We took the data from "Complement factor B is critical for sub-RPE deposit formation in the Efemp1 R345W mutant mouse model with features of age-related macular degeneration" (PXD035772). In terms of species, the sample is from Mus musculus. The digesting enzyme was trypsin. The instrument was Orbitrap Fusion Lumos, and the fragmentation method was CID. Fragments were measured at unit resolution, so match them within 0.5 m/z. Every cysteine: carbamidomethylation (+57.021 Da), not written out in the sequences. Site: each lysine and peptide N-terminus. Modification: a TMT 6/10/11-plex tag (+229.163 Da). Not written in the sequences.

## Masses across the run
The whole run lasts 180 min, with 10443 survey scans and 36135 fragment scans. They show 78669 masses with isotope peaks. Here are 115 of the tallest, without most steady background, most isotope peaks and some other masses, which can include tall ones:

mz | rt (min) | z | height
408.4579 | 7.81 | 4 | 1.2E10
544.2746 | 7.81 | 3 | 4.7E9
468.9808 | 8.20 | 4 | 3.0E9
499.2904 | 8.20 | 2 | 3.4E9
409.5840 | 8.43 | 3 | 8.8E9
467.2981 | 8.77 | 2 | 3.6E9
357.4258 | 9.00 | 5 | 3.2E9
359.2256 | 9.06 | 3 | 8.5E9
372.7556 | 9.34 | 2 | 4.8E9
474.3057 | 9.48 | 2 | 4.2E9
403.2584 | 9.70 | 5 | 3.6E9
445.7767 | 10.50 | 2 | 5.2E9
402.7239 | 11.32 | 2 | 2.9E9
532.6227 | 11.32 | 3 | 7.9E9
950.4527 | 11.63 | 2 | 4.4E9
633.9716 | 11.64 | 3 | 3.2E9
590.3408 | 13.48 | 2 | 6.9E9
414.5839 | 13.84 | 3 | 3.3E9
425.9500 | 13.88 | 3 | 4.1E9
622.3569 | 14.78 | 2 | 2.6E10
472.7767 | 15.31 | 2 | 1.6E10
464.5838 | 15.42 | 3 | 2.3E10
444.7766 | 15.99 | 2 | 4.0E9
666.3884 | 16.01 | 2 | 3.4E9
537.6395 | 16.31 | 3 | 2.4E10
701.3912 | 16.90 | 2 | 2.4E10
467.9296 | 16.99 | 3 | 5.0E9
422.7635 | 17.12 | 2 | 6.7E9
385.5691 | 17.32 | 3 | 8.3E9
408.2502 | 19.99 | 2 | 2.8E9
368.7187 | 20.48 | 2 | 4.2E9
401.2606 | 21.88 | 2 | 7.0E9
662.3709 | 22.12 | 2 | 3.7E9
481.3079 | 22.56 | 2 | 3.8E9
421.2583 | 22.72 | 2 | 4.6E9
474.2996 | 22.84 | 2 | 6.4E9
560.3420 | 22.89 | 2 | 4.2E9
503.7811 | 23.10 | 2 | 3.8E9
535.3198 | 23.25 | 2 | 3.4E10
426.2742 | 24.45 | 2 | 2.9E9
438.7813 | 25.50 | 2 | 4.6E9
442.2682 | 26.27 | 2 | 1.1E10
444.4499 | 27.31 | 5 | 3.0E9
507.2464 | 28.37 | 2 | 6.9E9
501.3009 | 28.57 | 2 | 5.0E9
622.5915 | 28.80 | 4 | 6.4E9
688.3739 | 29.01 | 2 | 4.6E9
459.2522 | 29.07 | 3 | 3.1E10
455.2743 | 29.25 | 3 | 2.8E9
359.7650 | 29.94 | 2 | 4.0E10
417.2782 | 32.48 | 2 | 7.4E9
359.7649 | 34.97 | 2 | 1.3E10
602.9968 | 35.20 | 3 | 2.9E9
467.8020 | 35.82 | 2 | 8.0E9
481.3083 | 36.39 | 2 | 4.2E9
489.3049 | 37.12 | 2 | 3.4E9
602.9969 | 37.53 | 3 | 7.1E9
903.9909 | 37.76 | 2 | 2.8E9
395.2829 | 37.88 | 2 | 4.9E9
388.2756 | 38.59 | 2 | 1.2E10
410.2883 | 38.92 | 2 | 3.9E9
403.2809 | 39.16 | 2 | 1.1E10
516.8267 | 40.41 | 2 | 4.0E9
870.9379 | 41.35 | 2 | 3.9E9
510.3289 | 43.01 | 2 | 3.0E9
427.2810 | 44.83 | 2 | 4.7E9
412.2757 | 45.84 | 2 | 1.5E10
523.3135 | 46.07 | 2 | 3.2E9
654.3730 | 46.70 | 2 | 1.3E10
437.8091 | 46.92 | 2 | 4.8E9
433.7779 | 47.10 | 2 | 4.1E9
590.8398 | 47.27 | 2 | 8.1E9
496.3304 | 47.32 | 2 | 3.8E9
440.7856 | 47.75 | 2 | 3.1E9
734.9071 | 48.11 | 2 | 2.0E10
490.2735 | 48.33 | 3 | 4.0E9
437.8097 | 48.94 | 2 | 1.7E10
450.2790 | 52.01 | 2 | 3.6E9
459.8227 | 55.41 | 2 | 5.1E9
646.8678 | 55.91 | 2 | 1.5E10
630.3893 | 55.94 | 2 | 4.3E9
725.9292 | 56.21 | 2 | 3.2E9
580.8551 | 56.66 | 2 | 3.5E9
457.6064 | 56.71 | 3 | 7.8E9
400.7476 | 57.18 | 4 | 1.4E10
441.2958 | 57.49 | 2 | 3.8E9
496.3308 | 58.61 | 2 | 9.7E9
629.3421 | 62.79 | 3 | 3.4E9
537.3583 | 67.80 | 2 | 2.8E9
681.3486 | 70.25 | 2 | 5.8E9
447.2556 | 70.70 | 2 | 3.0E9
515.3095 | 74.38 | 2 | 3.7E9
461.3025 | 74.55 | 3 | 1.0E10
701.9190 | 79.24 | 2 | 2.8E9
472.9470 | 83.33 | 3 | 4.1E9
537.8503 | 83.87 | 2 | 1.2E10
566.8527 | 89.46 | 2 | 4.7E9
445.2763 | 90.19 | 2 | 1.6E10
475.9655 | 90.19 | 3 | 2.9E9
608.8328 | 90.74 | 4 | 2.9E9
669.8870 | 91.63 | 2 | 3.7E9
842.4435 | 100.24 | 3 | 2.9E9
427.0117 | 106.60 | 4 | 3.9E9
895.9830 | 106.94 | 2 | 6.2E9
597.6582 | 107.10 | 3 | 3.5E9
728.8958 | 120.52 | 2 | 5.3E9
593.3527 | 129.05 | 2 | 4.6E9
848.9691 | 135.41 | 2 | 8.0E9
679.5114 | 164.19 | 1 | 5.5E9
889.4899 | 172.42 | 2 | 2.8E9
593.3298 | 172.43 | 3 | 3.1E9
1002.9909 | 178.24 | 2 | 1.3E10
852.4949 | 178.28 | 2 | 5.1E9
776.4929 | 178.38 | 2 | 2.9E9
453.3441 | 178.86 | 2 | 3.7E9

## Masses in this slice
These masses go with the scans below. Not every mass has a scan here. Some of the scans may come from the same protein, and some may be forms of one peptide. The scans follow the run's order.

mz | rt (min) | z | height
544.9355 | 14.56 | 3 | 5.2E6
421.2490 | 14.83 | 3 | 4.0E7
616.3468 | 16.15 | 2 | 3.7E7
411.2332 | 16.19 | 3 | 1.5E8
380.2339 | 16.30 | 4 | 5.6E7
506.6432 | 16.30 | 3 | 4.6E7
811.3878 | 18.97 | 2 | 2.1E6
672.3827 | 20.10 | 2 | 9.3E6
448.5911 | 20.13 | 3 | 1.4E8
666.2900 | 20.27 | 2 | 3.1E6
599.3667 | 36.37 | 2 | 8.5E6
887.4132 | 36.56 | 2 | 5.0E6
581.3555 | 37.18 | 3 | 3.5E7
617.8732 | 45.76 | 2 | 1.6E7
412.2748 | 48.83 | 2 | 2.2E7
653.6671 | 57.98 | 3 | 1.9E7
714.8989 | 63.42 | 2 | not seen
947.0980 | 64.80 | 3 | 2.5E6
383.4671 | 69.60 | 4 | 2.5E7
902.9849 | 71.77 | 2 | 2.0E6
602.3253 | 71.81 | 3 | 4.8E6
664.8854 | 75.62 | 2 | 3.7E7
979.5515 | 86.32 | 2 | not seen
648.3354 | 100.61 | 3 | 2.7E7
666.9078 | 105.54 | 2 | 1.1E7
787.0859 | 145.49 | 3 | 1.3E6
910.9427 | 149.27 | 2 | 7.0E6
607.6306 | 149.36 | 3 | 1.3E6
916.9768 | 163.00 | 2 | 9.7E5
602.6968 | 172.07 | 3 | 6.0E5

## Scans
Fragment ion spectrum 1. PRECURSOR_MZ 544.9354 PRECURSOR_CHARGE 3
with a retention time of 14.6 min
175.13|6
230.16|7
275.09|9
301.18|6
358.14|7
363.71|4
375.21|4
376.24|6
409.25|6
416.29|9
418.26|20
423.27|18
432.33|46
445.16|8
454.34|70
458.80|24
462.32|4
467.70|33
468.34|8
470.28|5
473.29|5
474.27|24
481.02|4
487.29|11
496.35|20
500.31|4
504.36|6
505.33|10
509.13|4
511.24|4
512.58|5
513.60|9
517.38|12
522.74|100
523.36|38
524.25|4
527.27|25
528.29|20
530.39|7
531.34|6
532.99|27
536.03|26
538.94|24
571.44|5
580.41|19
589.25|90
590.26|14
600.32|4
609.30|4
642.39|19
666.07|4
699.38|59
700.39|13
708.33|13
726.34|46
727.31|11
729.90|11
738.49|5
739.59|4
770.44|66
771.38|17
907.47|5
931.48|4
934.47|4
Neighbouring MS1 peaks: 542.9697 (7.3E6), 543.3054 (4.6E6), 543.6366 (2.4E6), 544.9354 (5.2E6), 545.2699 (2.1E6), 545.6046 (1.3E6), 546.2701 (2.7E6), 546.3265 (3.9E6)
Call: EDDHHAGPELQR (0.99)
Protein: Sodium bicarbonate cotransporter 3 (Slc4a7, Q8BTY2)
Marked peaks:
ion	m/z
y1	175.13
y3	416.29
y5	642.39
y6	699.38
y7	770.44
y8	907.47
y8^2	454.34
y9^2	522.74
y10^2	580.41
b2	474.27
b3	589.25
b4	726.34
b5^2	432.33
b6	934.47
b6^2	467.70
b7^2	496.35
b9^2	609.30
b10^2	666.07
b11^2	729.90
y4-H2O	527.27
b4-H2O	708.33
b6-H2O^2	458.80
b8-H2O^2	536.03
b9-H2O^2	600.32
b7-H2O^2 or b11^3	487.29
prec-H2O^3	538.94
b3 isotope	590.26
y6 isotope	700.39
b4 isotope	727.31
y7 isotope	771.38

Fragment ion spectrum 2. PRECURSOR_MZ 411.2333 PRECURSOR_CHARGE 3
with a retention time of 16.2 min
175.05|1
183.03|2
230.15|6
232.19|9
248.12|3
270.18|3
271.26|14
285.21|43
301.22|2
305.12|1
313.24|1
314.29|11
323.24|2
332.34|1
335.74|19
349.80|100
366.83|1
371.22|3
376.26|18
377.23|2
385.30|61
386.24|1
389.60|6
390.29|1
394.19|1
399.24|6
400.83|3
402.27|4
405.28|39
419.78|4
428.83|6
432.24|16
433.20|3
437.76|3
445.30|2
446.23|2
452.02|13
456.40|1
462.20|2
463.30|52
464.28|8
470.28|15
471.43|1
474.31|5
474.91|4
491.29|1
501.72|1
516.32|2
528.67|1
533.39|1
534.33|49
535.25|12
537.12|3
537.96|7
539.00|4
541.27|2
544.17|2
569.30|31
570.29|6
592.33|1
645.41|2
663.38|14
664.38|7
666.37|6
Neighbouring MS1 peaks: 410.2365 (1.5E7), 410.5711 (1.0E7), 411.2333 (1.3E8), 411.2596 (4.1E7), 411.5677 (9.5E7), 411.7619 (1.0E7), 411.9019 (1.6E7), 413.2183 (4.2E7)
Call: AMHEASK (0.99)
Protein: Myc box-dependent-interacting protein 1 (Bin1, O08539)
Marked peaks:
ion	m/z
y1	376.26
y2	463.30
y2^2	232.19
y3	534.33
y4	663.38
y5^2	400.83
b2	432.24
b3	569.30
b3^2	285.21
b4^2	349.80
b5^2	385.30
b6^2	428.83
y3-H2O	516.32
y4-H2O	645.41
a3	541.27
prec-H2O^3	405.28
y1 isotope	377.23
b2 isotope	433.20
y2 isotope	464.28
y3 isotope	535.25
b3 isotope	570.29
y4 isotope	664.38

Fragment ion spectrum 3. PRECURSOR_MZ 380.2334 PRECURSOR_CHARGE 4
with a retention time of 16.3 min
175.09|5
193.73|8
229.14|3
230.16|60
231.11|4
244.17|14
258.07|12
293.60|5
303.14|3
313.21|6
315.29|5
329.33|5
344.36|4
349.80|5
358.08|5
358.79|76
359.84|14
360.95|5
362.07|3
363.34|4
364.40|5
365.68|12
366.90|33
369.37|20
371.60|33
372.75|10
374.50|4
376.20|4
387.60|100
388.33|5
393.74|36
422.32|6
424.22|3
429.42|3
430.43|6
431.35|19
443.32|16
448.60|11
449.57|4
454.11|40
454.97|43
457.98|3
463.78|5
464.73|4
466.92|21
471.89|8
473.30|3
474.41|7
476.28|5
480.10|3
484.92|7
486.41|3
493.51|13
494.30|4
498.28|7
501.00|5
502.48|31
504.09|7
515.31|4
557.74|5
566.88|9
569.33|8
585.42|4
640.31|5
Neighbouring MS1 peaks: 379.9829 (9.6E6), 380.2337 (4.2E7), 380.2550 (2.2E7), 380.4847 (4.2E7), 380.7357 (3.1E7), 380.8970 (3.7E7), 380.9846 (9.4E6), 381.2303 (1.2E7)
Call: REAAEVTRK (0.99)
Protein: Cytoplasmic dynein 1 heavy chain 1 (Dync1h1, Q9JHU4)
Marked peaks:
ion	m/z
y4^2	366.90
y5^2	431.35
y6^2	466.92
y7^2	502.48
y8^2	566.88
b2^2	258.07
b5^2	393.74
b6^2	443.32
b3-NH3	569.33
y7-H2O^2 or b7^2	493.51

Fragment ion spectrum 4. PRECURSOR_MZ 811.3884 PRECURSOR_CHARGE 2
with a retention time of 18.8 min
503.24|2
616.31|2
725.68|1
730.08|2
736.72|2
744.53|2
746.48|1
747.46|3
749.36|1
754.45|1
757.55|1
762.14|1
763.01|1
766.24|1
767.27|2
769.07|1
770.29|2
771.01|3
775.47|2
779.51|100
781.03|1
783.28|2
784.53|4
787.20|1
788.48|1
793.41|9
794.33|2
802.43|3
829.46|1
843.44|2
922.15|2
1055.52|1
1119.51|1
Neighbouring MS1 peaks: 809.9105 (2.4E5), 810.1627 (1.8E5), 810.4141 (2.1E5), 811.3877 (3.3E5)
Call: EQEQVM[Oxidation]EAQER (0.90)
Protein: Guanylate-binding protein 3 (Gbp3, Q61107)
Marked peaks:
ion	m/z
y6	779.51
prec-H2O^2	802.43

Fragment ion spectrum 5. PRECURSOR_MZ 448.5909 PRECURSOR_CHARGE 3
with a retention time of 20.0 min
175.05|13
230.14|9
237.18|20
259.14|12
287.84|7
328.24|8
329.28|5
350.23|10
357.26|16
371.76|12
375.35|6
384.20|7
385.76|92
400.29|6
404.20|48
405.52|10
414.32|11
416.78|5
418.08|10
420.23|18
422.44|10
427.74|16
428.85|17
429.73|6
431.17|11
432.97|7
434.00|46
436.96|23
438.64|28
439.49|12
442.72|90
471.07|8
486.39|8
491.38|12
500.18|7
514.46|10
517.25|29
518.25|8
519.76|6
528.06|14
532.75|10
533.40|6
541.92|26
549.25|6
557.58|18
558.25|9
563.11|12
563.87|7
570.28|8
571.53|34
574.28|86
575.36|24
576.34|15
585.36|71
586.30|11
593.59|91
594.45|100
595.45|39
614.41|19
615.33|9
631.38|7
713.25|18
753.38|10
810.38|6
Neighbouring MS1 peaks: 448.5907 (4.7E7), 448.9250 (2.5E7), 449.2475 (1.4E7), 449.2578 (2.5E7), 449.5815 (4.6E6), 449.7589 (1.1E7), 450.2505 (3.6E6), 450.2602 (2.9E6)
Call: SSPLRGPGTSR (0.99)
Protein: Myelin-associated oligodendrocyte basic protein (Mobp, Q9D2P8)
Marked peaks:
ion	m/z
y1	175.05
y4	420.23
y5	517.25
y5^2	259.14
y6	574.28
y6^2	287.84
y8^2	422.44
y10^2	514.46
b2	404.20
b4	614.41
b5^2	385.76
b6^2	414.32
b8^2	491.38
b9^2	541.92
b10^2	585.36
b9-H2O^2	532.75
prec-H2O^3	442.72
y5 isotope	518.25
y6 isotope	575.36
b4 isotope	615.33

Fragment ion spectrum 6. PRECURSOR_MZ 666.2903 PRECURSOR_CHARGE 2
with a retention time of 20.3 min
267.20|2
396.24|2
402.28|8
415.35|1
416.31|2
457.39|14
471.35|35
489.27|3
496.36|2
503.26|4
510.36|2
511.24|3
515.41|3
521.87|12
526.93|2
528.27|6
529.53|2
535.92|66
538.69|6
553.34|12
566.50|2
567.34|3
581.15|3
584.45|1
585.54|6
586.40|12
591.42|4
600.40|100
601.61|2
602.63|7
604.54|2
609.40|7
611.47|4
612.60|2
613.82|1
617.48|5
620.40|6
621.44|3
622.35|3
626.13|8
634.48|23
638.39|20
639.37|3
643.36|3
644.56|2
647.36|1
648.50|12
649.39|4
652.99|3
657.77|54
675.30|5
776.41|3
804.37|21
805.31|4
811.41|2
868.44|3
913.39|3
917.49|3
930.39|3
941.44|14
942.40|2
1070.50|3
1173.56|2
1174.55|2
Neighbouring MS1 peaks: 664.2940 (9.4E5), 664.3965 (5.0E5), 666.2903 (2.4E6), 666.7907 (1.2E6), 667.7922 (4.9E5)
Call: GDLCEHEEN (0.99)
Protein: Basement membrane-specific heparan sulfate proteoglycan core protein (Hspg2, Q05793)
Marked peaks:
ion	m/z
y4	528.27
y7	930.39
b2	402.28
b3	515.41
b4	675.30
b5	804.37
b6	941.44
b6^2	471.35
b7	1070.50
b7^2	535.92
b8^2	600.40
y4-NH3	511.24
a5	776.41
prec-H2O^2	657.77
b5 isotope	805.31
b6 isotope	942.40

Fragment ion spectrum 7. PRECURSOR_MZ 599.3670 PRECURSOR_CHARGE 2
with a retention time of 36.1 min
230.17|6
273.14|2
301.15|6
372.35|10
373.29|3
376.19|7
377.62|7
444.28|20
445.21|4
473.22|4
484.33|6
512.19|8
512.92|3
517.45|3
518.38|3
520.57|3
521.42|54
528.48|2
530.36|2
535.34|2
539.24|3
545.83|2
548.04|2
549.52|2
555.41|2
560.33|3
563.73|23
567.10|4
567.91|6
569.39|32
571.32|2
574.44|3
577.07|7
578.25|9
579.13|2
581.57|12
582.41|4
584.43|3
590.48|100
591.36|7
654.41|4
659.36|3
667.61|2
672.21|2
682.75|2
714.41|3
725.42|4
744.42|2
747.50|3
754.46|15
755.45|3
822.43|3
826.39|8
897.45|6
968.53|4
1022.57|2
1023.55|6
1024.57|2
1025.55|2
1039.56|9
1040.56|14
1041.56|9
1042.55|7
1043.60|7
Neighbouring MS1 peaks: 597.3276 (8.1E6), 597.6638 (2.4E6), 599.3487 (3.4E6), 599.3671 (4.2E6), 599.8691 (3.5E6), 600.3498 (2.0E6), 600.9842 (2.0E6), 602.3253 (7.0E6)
Call: VDGGRPVLR (0.80)
Protein: Basement membrane-specific heparan sulfate proteoglycan core protein (Hspg2, Q05793), if the peptide is right
Marked peaks:
ion	m/z
y4	484.33
y7	754.46
b2	444.28
b5	714.41
b8	1023.55
b8^2	512.19
a1	301.15
a3	473.22
a4	530.36
prec-H2O^2	590.48
b2 isotope	445.21
y7 isotope	755.45
b8 isotope	1024.57

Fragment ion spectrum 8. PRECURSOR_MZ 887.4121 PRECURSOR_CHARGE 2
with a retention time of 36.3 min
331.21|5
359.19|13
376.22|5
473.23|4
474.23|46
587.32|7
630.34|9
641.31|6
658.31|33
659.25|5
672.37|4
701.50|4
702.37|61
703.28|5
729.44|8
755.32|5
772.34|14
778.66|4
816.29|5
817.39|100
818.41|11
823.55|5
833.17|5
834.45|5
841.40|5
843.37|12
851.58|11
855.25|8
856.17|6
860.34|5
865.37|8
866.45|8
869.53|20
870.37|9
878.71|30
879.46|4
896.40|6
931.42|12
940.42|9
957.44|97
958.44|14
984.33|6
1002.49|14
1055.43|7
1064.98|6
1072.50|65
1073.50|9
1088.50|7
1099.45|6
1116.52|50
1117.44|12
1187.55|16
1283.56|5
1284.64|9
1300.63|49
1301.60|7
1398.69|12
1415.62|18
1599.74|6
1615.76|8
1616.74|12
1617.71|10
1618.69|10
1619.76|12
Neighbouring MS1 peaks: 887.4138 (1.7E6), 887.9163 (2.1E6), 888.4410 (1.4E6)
Call: EDLDDNANPANGSGR (0.99)
Protein: Protein phosphatase 1 regulatory subunit 3A (Ppp1r3a, Q99MR9)
Marked peaks:
ion	m/z
y4	376.22
y7	658.31
y8	772.34
y9	843.37
y10	957.44
y11	1072.50
y12	1187.55
y13	1300.63
y14	1415.62
b1	359.19
b2	474.23
b3	587.32
b4	702.37
b5	817.39
b6	931.42
b7	1002.49
b8	1116.52
b10	1284.64
b11	1398.69
b14	1599.74
y5-NH3	473.23
y7-NH3	641.31
y8-NH3	755.32
y10-NH3	940.42
y11-NH3	1055.43
y13-NH3	1283.56
b7-H2O	984.33
b8-NH3	1099.45
a1	331.21
a8	1088.50
prec-H2O^2	878.71
y7 isotope	659.25
b4 isotope	703.28
b5 isotope	818.41
y10 isotope	958.44
y11 isotope	1073.50
b8 isotope	1117.44
y13 isotope	1301.60

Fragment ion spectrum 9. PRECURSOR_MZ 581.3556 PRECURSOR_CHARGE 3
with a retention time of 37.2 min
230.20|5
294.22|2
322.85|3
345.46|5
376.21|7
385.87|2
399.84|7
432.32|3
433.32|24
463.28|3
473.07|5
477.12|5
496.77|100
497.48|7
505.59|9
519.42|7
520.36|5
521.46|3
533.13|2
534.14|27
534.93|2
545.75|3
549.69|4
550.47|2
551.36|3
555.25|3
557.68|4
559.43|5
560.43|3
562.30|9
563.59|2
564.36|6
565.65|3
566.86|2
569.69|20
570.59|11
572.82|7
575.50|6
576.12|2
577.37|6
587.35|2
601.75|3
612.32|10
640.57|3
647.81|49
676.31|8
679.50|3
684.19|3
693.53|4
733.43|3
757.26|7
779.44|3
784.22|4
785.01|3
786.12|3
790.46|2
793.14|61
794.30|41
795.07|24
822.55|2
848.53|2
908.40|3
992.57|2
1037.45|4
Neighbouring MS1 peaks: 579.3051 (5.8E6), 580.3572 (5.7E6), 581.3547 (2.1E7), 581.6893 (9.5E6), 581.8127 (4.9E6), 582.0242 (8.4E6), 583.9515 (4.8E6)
Call: KGPGPGGGVGGSK (0.99)
Protein: Arf-GAP domain and FG repeat-containing protein 2 (Agfg2, Q80WC7)
Marked peaks:
ion	m/z
y1	376.21
y2	463.28
y4	577.37
y5	676.31
y6	733.43
y7	790.46
b1	587.35
b7^2	505.59
b8^2	534.14
b10^2	612.32
b7-H2O^2 or b7-NH3^2	496.77
y12-H2O^2 or y12-NH3^2	569.69

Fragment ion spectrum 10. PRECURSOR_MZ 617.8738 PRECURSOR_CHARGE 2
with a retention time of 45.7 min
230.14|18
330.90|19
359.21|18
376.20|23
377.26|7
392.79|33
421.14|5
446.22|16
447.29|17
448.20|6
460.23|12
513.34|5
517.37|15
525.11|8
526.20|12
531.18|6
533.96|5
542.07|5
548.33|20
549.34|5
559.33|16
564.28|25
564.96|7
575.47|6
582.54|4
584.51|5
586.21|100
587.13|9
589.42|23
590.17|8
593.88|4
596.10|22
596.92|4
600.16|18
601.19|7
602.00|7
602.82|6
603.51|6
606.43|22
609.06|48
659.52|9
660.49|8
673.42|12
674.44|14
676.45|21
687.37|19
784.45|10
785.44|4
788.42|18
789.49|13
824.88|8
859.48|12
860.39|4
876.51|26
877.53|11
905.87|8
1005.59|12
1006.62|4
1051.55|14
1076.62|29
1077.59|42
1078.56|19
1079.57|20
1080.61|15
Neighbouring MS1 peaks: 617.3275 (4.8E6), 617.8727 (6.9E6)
Call: ESLQTAK (0.98)
Protein: Myc box-dependent-interacting protein 1 (Bin1, O08539)
Marked peaks:
ion	m/z
y1	376.20
y2	447.29
y3	548.33
y4	676.45
y5	789.49
y6	876.51
b1	359.21
b2	446.22
b3	559.33
b4	687.37
b5	788.42
b6	859.48
prec-H2O^2	609.06
y1 isotope	377.26
y2 isotope	448.20
y3 isotope	549.34
b6 isotope	860.39
y6 isotope	877.53

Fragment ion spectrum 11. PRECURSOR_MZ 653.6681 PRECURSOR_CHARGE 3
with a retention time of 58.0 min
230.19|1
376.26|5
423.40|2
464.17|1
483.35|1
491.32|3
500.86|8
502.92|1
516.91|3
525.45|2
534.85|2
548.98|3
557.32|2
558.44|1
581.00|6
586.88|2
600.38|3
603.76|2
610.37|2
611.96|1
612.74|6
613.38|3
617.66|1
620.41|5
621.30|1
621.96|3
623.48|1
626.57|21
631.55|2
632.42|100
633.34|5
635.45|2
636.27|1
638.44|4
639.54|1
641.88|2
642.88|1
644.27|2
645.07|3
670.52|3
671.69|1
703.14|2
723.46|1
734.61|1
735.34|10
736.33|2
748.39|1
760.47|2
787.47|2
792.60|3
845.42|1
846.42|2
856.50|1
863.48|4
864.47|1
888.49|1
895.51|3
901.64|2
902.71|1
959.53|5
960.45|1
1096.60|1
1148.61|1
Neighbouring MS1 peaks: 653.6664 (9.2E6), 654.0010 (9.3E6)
Call: SM[Oxidation]PLIGDHQDEDK (0.98)
Protein: Synapsin-1 (Syn1, O88935)
Marked peaks:
ion	m/z
y1	376.26
y2	491.32
y3	620.41
y4	735.34
y5	863.48
y6^2	500.86
y8^2	586.88
b7	959.53
b9^2	612.74
b10^2	670.52
b12^2	792.60
y5-NH3	846.42
y3 isotope	621.30
y4 isotope	736.33
y5 isotope	864.47
b7 isotope	960.45

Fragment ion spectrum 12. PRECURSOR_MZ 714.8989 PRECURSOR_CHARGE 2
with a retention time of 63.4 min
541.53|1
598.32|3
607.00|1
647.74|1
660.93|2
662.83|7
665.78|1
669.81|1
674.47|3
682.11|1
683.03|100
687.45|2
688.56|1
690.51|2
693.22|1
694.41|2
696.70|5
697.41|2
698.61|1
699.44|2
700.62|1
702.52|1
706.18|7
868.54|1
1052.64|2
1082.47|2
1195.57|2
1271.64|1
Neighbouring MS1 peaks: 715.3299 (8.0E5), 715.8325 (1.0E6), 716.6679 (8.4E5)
Call: M[Oxidation]ALNYQSK (0.90)
Protein: Phospholipid-transporting ATPase IH (Atp11a, P98197)
Marked peaks:
ion	m/z
prec-H2O^2	706.18

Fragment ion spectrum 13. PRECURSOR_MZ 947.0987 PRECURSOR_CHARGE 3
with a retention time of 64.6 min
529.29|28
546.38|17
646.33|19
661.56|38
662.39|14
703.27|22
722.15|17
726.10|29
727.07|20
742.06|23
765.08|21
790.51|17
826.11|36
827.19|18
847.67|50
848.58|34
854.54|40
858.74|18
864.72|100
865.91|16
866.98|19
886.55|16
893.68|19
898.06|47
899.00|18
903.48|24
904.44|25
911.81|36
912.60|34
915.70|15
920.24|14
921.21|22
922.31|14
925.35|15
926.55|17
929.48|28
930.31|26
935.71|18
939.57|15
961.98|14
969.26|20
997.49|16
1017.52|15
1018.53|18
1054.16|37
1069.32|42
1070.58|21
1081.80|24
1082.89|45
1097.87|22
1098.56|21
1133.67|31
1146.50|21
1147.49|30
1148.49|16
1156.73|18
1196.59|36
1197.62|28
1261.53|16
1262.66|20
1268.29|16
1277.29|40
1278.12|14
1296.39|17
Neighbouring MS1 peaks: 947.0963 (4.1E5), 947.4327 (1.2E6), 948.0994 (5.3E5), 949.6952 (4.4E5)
Call: VAEPAENEHDEQDENGAEASAELR (0.90)
Protein: Moesin (Msn, P26041)
Marked peaks:
ion	m/z
y6	646.33
y9	903.48
y10	1017.52
y11	1146.50
y12	1261.53
b3	529.29
b6	826.11
b8	1069.32
b10^2	661.56
b13^2	847.67
b14^2	911.81
b16^2	997.49
b6 isotope	827.19

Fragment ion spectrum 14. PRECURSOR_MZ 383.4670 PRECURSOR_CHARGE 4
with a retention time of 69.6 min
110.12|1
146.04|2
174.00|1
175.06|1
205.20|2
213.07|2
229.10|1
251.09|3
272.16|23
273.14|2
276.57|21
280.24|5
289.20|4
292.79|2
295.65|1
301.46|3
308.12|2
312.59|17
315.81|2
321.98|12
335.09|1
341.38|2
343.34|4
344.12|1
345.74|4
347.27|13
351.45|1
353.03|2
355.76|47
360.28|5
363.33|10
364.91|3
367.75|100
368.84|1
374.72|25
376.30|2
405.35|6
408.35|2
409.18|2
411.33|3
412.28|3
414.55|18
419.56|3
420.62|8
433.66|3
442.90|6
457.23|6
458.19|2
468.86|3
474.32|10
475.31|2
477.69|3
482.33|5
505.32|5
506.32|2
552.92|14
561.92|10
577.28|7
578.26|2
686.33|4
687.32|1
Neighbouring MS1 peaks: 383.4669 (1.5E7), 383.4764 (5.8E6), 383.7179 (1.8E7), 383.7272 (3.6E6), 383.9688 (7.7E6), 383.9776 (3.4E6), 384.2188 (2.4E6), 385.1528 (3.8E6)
Call: LNW[Trp->Kynurenin]GHIPAHPR (0.85)
Protein: Basement membrane-specific heparan sulfate proteoglycan core protein (Hspg2, Q05793)
Marked peaks:
ion	m/z
y2	272.16
y3	409.18
y5	577.28
y5^2	289.20
y6^2	345.74
y7^2	414.55
y7^3	276.57
y8^2	442.90
b1	343.34
b2	457.23
b8^2	561.92
b4-H2O	686.33
b8-H2O^2	552.92
b2 isotope	458.19
y5 isotope	578.26
b4-H2O isotope	687.32

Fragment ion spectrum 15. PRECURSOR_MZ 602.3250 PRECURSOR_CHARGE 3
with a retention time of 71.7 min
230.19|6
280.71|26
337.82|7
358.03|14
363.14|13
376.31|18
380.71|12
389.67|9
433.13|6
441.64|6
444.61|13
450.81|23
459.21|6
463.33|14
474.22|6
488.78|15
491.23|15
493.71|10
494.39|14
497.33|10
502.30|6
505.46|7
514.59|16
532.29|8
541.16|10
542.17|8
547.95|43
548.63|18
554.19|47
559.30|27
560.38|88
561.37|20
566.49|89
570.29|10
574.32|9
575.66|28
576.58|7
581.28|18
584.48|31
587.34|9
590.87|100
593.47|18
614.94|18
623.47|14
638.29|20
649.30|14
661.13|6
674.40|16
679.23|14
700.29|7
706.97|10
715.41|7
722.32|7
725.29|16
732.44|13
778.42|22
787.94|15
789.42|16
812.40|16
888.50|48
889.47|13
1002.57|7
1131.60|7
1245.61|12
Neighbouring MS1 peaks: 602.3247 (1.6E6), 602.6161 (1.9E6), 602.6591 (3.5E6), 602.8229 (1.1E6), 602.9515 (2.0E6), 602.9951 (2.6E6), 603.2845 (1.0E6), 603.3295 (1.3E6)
Call: QTCLGVNENPSK (0.99)
Protein: Protein phosphatase 1 regulatory subunit 3A (Ppp1r3a, Q99MR9)
Marked peaks:
ion	m/z
y1	376.31
y2	463.33
y3	560.38
y3^2	280.71
y4	674.40
y4^2	337.82
b2^2	230.19
b4	732.44
b5	789.42
b6	888.50
b7	1002.57
b8	1131.60
b8^2	566.49
b9	1245.61
b9^2	623.47
y3 isotope	561.37
b6 isotope	889.47

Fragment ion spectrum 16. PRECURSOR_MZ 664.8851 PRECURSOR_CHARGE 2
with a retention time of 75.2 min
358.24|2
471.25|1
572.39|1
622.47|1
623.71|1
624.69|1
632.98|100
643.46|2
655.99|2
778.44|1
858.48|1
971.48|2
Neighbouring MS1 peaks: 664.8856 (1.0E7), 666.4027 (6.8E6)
Call: QLTAYM[Oxidation]K (0.90)
Protein: Cytoplasmic dynein 1 heavy chain 1 (Dync1h1, Q9JHU4)
Marked peaks:
ion	m/z
b3	572.39

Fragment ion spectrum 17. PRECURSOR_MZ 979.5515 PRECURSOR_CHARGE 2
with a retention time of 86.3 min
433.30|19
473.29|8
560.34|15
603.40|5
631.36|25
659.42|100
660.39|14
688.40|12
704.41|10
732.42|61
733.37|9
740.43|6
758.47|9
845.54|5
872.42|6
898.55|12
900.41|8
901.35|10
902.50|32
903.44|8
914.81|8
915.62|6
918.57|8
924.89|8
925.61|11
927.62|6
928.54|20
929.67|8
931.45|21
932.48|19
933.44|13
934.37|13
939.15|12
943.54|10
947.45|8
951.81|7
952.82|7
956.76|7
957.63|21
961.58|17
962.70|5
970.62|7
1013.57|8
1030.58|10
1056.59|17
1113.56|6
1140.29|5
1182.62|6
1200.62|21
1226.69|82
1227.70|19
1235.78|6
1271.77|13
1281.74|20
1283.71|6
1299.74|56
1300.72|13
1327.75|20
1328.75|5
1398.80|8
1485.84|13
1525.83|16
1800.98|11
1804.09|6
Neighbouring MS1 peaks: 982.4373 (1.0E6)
Call: GSVSATPVQGSVPEGK (0.99)
Protein: Arf-GAP domain and FG repeat-containing protein 2 (Agfg2, Q80WC7)
Marked peaks:
ion	m/z
y2	433.30
y4	659.42
y5	758.47
y6	845.54
y7	902.50
y8	1030.58
y10	1226.69
y11	1327.75
y12	1398.80
y13	1485.84
b3	473.29
b4	560.34
b5	631.36
b6	732.42
b8	928.54
b9	1056.59
b10	1113.56
b11	1200.62
b12	1299.74
b14	1525.83
y5-H2O	740.43
y8-NH3	1013.57
b11-H2O	1182.62
b12-H2O	1281.74
a5	603.40
a6	704.41
a12	1271.77
prec-H2O^2	970.62
y4 isotope	660.39
b6 isotope	733.37
y7 isotope	903.44
b8 isotope	929.67
y10 isotope	1227.70
b12 isotope	1300.72
y11 isotope	1328.75

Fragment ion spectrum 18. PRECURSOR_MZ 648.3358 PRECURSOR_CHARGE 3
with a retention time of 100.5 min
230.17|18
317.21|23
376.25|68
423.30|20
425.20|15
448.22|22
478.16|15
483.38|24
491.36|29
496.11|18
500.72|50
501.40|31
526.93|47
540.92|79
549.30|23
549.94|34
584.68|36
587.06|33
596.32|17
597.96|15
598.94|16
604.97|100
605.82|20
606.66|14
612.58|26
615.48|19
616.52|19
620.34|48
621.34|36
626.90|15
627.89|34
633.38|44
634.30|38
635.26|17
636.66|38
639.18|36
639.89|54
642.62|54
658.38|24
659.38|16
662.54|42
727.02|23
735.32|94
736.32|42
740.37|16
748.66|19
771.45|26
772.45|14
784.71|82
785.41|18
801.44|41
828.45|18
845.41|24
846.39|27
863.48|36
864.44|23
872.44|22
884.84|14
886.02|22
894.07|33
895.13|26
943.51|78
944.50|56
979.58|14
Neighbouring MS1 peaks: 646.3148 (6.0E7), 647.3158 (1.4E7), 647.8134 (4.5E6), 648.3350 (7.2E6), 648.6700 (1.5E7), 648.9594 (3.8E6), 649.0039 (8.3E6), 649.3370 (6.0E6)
Relative to scan 11, the neutral mass is about 16.00 Da lighter. Recurring here: scan 11's y1, y2, y3, y4, y5, y6^2 and y8^2. Moved by the same mass, divided by the ion's charge: scan 11's b7 to 943.51, b9^2 to 604.97, b10^2 to 662.54, b12^2 to 784.71.
Call: SMPLIGDHQDEDK (0.99)
Protein: Synapsin-1 (Syn1, O88935)
Marked peaks:
ion	m/z
y1	376.25
y2	491.36
y3	620.34
y4	735.32
y5	863.48
y6^2	500.72
y8^2	587.06
y11^2	748.66
b1	317.21
b2	448.22
b4	658.38
b5	771.45
b6	828.45
b7	943.51
b8^2	540.92
b9^2	604.97
b10^2	662.54
b11^2	727.02
b12^2	784.71
y5-H2O	845.41
y5-NH3	846.39
prec-H2O^3	642.62
y4 isotope	736.32
b5 isotope	772.45
y5 isotope	864.44
b7 isotope	944.50

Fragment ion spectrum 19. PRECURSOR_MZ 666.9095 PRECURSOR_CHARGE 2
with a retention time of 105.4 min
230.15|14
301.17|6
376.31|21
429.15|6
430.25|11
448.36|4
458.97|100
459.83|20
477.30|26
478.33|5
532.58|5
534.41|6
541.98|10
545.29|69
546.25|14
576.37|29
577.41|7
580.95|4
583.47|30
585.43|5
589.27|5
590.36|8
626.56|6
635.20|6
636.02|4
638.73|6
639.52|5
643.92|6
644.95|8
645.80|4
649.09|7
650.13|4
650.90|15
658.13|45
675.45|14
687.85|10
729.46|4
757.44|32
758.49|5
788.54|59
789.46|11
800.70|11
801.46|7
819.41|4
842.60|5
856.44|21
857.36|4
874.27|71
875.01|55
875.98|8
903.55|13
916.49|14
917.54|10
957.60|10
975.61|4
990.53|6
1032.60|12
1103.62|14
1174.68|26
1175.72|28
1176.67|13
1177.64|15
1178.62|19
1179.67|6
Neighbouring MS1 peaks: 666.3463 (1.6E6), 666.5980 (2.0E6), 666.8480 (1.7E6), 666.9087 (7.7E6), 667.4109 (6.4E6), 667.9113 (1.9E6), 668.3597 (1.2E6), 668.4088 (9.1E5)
Call: AEDLVVTK (0.99)
Protein: Proliferation-associated protein 2G4 (Pa2g4, P50580)
Marked peaks:
ion	m/z
y1	376.31
y2	477.30
y3	576.37
y4	675.45
y5	788.54
y6	903.55
y7	1032.60
b1	301.17
b2	430.25
b3	545.29
b5	757.44
b6	856.44
b7	957.60
a5	729.46
prec-H2O^2	658.13
y2 isotope	478.33
b3 isotope	546.25
y3 isotope	577.41
b5 isotope	758.49
y5 isotope	789.46
b6 isotope	857.36

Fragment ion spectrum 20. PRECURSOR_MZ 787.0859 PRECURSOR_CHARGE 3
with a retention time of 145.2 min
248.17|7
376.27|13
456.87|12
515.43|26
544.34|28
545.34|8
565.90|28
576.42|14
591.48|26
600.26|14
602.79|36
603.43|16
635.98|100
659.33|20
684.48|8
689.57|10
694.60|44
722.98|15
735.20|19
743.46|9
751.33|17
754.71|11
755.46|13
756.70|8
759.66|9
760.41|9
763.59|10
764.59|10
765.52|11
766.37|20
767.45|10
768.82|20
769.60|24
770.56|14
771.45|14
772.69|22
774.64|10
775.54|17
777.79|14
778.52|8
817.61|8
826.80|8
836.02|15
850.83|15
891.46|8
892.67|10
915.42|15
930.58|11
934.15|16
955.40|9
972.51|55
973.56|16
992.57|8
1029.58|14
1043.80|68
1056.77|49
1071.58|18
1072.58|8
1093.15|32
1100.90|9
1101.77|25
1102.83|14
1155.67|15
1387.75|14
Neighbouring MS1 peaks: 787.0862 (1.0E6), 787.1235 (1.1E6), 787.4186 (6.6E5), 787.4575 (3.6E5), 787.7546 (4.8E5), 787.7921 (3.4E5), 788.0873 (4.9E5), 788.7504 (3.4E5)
Call: QETAASLVTSAVGQQN[Deamidated]GNVVR (0.80); or QETAASLVTSAVGQQNGN[Deamidated]VVR (0.05)
Positional isomers that this scan does not fully resolve.
Protein: Host cell factor 1 (Hcfc1, Q61191)
Marked peaks, assuming the first:
ion	m/z
y5	544.34
y8	915.42
y9	972.51
y10	1071.58
b7	930.58
b8	1029.58
b12	1387.75
b12^2	694.60
b13^2	722.98
b19^2	1043.80
b20^2	1093.15
y20-H2O^2	992.57
b11-H2O^2	635.98
y6 or b4	659.33
y17^2 or b15^2	850.83
y5 isotope	545.34
y9 isotope	973.56
y10 isotope	1072.58

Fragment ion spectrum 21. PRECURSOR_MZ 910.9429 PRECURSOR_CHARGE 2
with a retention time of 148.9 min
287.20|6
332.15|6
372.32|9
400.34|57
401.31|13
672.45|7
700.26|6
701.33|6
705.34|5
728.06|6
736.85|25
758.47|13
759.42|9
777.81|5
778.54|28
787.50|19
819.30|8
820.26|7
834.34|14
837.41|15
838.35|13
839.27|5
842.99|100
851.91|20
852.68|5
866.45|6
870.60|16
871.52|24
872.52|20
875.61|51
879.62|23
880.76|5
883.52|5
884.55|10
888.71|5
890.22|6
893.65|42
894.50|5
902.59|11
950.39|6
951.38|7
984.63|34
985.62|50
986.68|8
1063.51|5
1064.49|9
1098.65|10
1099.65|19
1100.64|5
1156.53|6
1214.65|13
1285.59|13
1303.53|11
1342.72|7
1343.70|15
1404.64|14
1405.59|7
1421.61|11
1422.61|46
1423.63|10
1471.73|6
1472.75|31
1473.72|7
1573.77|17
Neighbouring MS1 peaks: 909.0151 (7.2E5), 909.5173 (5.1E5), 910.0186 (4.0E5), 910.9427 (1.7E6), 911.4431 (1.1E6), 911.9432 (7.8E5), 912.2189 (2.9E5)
Call: GIPNM[Oxidation]LLNDEETET (0.99)
Protein: Multifunctional methyltransferase subunit TRM112-like protein (Trmt112, Q9DCG9)
Marked peaks:
ion	m/z
y7	837.41
y8	950.39
y9	1063.51
y12	1421.61
b1	287.20
b2	400.34
b5	758.47
b6	871.52
b7	984.63
b8	1098.65
b10	1342.72
b11	1471.73
y3-H2O	332.15
y6-H2O	705.34
y7-H2O	819.30
y12-NH3	1404.64
a2	372.32
b2 isotope	401.31
y12-NH3 isotope	1405.59

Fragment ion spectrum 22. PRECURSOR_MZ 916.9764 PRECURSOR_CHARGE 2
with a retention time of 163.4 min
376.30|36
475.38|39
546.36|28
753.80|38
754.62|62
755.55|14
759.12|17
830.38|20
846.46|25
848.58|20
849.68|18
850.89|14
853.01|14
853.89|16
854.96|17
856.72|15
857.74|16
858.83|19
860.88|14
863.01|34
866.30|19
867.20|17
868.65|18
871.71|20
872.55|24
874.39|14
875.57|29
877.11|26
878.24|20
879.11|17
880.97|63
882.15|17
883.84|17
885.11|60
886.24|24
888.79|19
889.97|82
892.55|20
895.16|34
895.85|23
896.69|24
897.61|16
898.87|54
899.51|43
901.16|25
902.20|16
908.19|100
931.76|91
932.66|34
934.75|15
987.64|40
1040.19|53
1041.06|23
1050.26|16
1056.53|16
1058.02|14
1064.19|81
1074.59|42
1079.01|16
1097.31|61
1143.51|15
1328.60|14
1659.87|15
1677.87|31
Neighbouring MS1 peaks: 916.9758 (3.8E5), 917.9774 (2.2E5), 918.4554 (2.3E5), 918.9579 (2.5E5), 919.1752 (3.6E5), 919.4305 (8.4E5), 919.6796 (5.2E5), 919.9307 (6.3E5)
Call: VLTLSEDSPYETLH (0.40)
Protein: Cytoplasmic dynein 1 heavy chain 1 (Dync1h1, Q9JHU4), if the peptide is right
Marked peaks:
ion	m/z
y7	846.46
b6	872.55
b7	987.64
b8	1074.59
b13	1677.87
b8-H2O	1056.53
b13-H2O	1659.87
prec-H2O^2	908.19

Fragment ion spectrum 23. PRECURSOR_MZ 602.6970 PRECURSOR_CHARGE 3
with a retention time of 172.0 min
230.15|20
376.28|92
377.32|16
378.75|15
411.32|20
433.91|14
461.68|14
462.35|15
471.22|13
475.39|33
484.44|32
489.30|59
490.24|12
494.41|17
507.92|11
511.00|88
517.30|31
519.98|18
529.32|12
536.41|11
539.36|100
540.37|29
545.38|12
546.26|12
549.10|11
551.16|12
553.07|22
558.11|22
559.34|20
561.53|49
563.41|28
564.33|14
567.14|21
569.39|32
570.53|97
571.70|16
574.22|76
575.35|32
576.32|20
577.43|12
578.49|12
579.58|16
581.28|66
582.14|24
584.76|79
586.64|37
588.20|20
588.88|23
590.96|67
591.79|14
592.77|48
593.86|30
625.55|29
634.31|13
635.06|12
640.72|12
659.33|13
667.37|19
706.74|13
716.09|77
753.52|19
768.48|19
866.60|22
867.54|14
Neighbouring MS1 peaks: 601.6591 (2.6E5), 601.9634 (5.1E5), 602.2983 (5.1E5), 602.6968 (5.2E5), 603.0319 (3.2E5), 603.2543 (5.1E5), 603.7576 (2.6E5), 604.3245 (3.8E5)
Call: LAPEIITATQYK (0.99)
Protein: Inactive tyrosine-protein kinase PEAK1 (Peak1, Q69Z38)
Marked peaks:
ion	m/z
y1	376.28
y2	539.36
y3	667.37
y4	768.48
b5	753.52
b6	866.60
b6^2	433.91
b7^2	484.44
b8^2	519.98
b9^2	570.53
b10^2	634.31
b11^2	716.09
b7-H2O^2	475.39
b8-H2O^2	511.00
b9-H2O^2	561.53
y1 isotope	377.32
y2 isotope	540.37
b6 isotope	867.54

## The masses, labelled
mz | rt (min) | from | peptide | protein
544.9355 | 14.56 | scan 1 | EDDHHAGPELQR | Slc4a7
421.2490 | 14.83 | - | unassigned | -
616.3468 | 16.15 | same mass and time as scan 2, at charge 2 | AMHEASK | Bin1
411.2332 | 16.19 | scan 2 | AMHEASK | Bin1
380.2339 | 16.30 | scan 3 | REAAEVTRK | Dync1h1
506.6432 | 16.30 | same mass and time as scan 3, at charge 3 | REAAEVTRK | Dync1h1
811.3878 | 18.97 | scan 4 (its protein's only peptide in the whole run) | EQEQVM[Oxidation]EAQER | Gbp3 (rests on one peptide)
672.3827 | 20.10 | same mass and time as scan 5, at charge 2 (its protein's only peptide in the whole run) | SSPLRGPGTSR | Mobp (rests on one peptide)
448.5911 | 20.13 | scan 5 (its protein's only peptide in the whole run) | SSPLRGPGTSR | Mobp (rests on one peptide)
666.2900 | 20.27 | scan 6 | GDLCEHEEN | Hspg2
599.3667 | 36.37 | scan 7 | VDGGRPVLR (uncertain) | Hspg2, if the peptide is right
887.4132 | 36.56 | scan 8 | EDLDDNANPANGSGR | Ppp1r3a
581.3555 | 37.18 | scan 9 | KGPGPGGGVGGSK | Agfg2
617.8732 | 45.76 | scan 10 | ESLQTAK | Bin1
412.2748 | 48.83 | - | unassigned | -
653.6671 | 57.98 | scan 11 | SM[Oxidation]PLIGDHQDEDK | Syn1
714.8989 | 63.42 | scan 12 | M[Oxidation]ALNYQSK | Atp11a
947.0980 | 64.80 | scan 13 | VAEPAENEHDEQDENGAEASAELR | Msn
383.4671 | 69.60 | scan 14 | LNW[Trp->Kynurenin]GHIPAHPR | Hspg2
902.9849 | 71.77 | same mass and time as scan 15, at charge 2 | QTCLGVNENPSK | Ppp1r3a
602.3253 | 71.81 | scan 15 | QTCLGVNENPSK | Ppp1r3a
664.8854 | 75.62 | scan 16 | QLTAYM[Oxidation]K | Dync1h1
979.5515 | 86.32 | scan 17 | GSVSATPVQGSVPEGK | Agfg2
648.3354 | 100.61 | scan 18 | SMPLIGDHQDEDK | Syn1
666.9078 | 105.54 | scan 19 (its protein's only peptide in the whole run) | AEDLVVTK | Pa2g4 (rests on one peptide)
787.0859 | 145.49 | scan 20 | QETAASLVTSAVGQQN[Deamidated]GNVVR (site uncertain) | Hcfc1
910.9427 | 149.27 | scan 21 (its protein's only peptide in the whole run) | GIPNM[Oxidation]LLNDEETET | Trmt112 (rests on one peptide)
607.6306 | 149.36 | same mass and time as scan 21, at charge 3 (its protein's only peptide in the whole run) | GIPNM[Oxidation]LLNDEETET | Trmt112 (rests on one peptide)
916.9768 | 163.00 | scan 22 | VLTLSEDSPYETLH (only a guess) | Dync1h1, if the peptide is right
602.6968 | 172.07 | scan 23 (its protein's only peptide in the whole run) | LAPEIITATQYK | Peak1 (rests on one peptide)

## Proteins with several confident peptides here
- Scans 2 and 10: 2 peptides of Myc box-dependent-interacting protein 1 (Bin1, O08539). These scans cover residues 74-80 and 158-164 of its 588 residues.
- Scans 3 and 16: 2 peptides of Cytoplasmic dynein 1 heavy chain 1 (Dync1h1, Q9JHU4). These scans cover residues 655-661 and 3773-3781 of its 4644 residues. Scan 22 may belong here too.
- Scans 6 and 14: 2 peptides of Basement membrane-specific heparan sulfate proteoglycan core protein (Hspg2, Q05793). These scans cover residues 442-452 and 3454-3462 of its 3707 residues. Scan 7 may belong here too.
- Scans 8 and 15: 2 peptides of Protein phosphatase 1 regulatory subunit 3A (Ppp1r3a, Q99MR9). These scans cover residues 433-447 and 506-517 of its 1089 residues.
- Scans 9 and 17: 2 peptides of Arf-GAP domain and FG repeat-containing protein 2 (Agfg2, Q80WC7). These scans cover residues 7-19 and 159-174 of its 479 residues.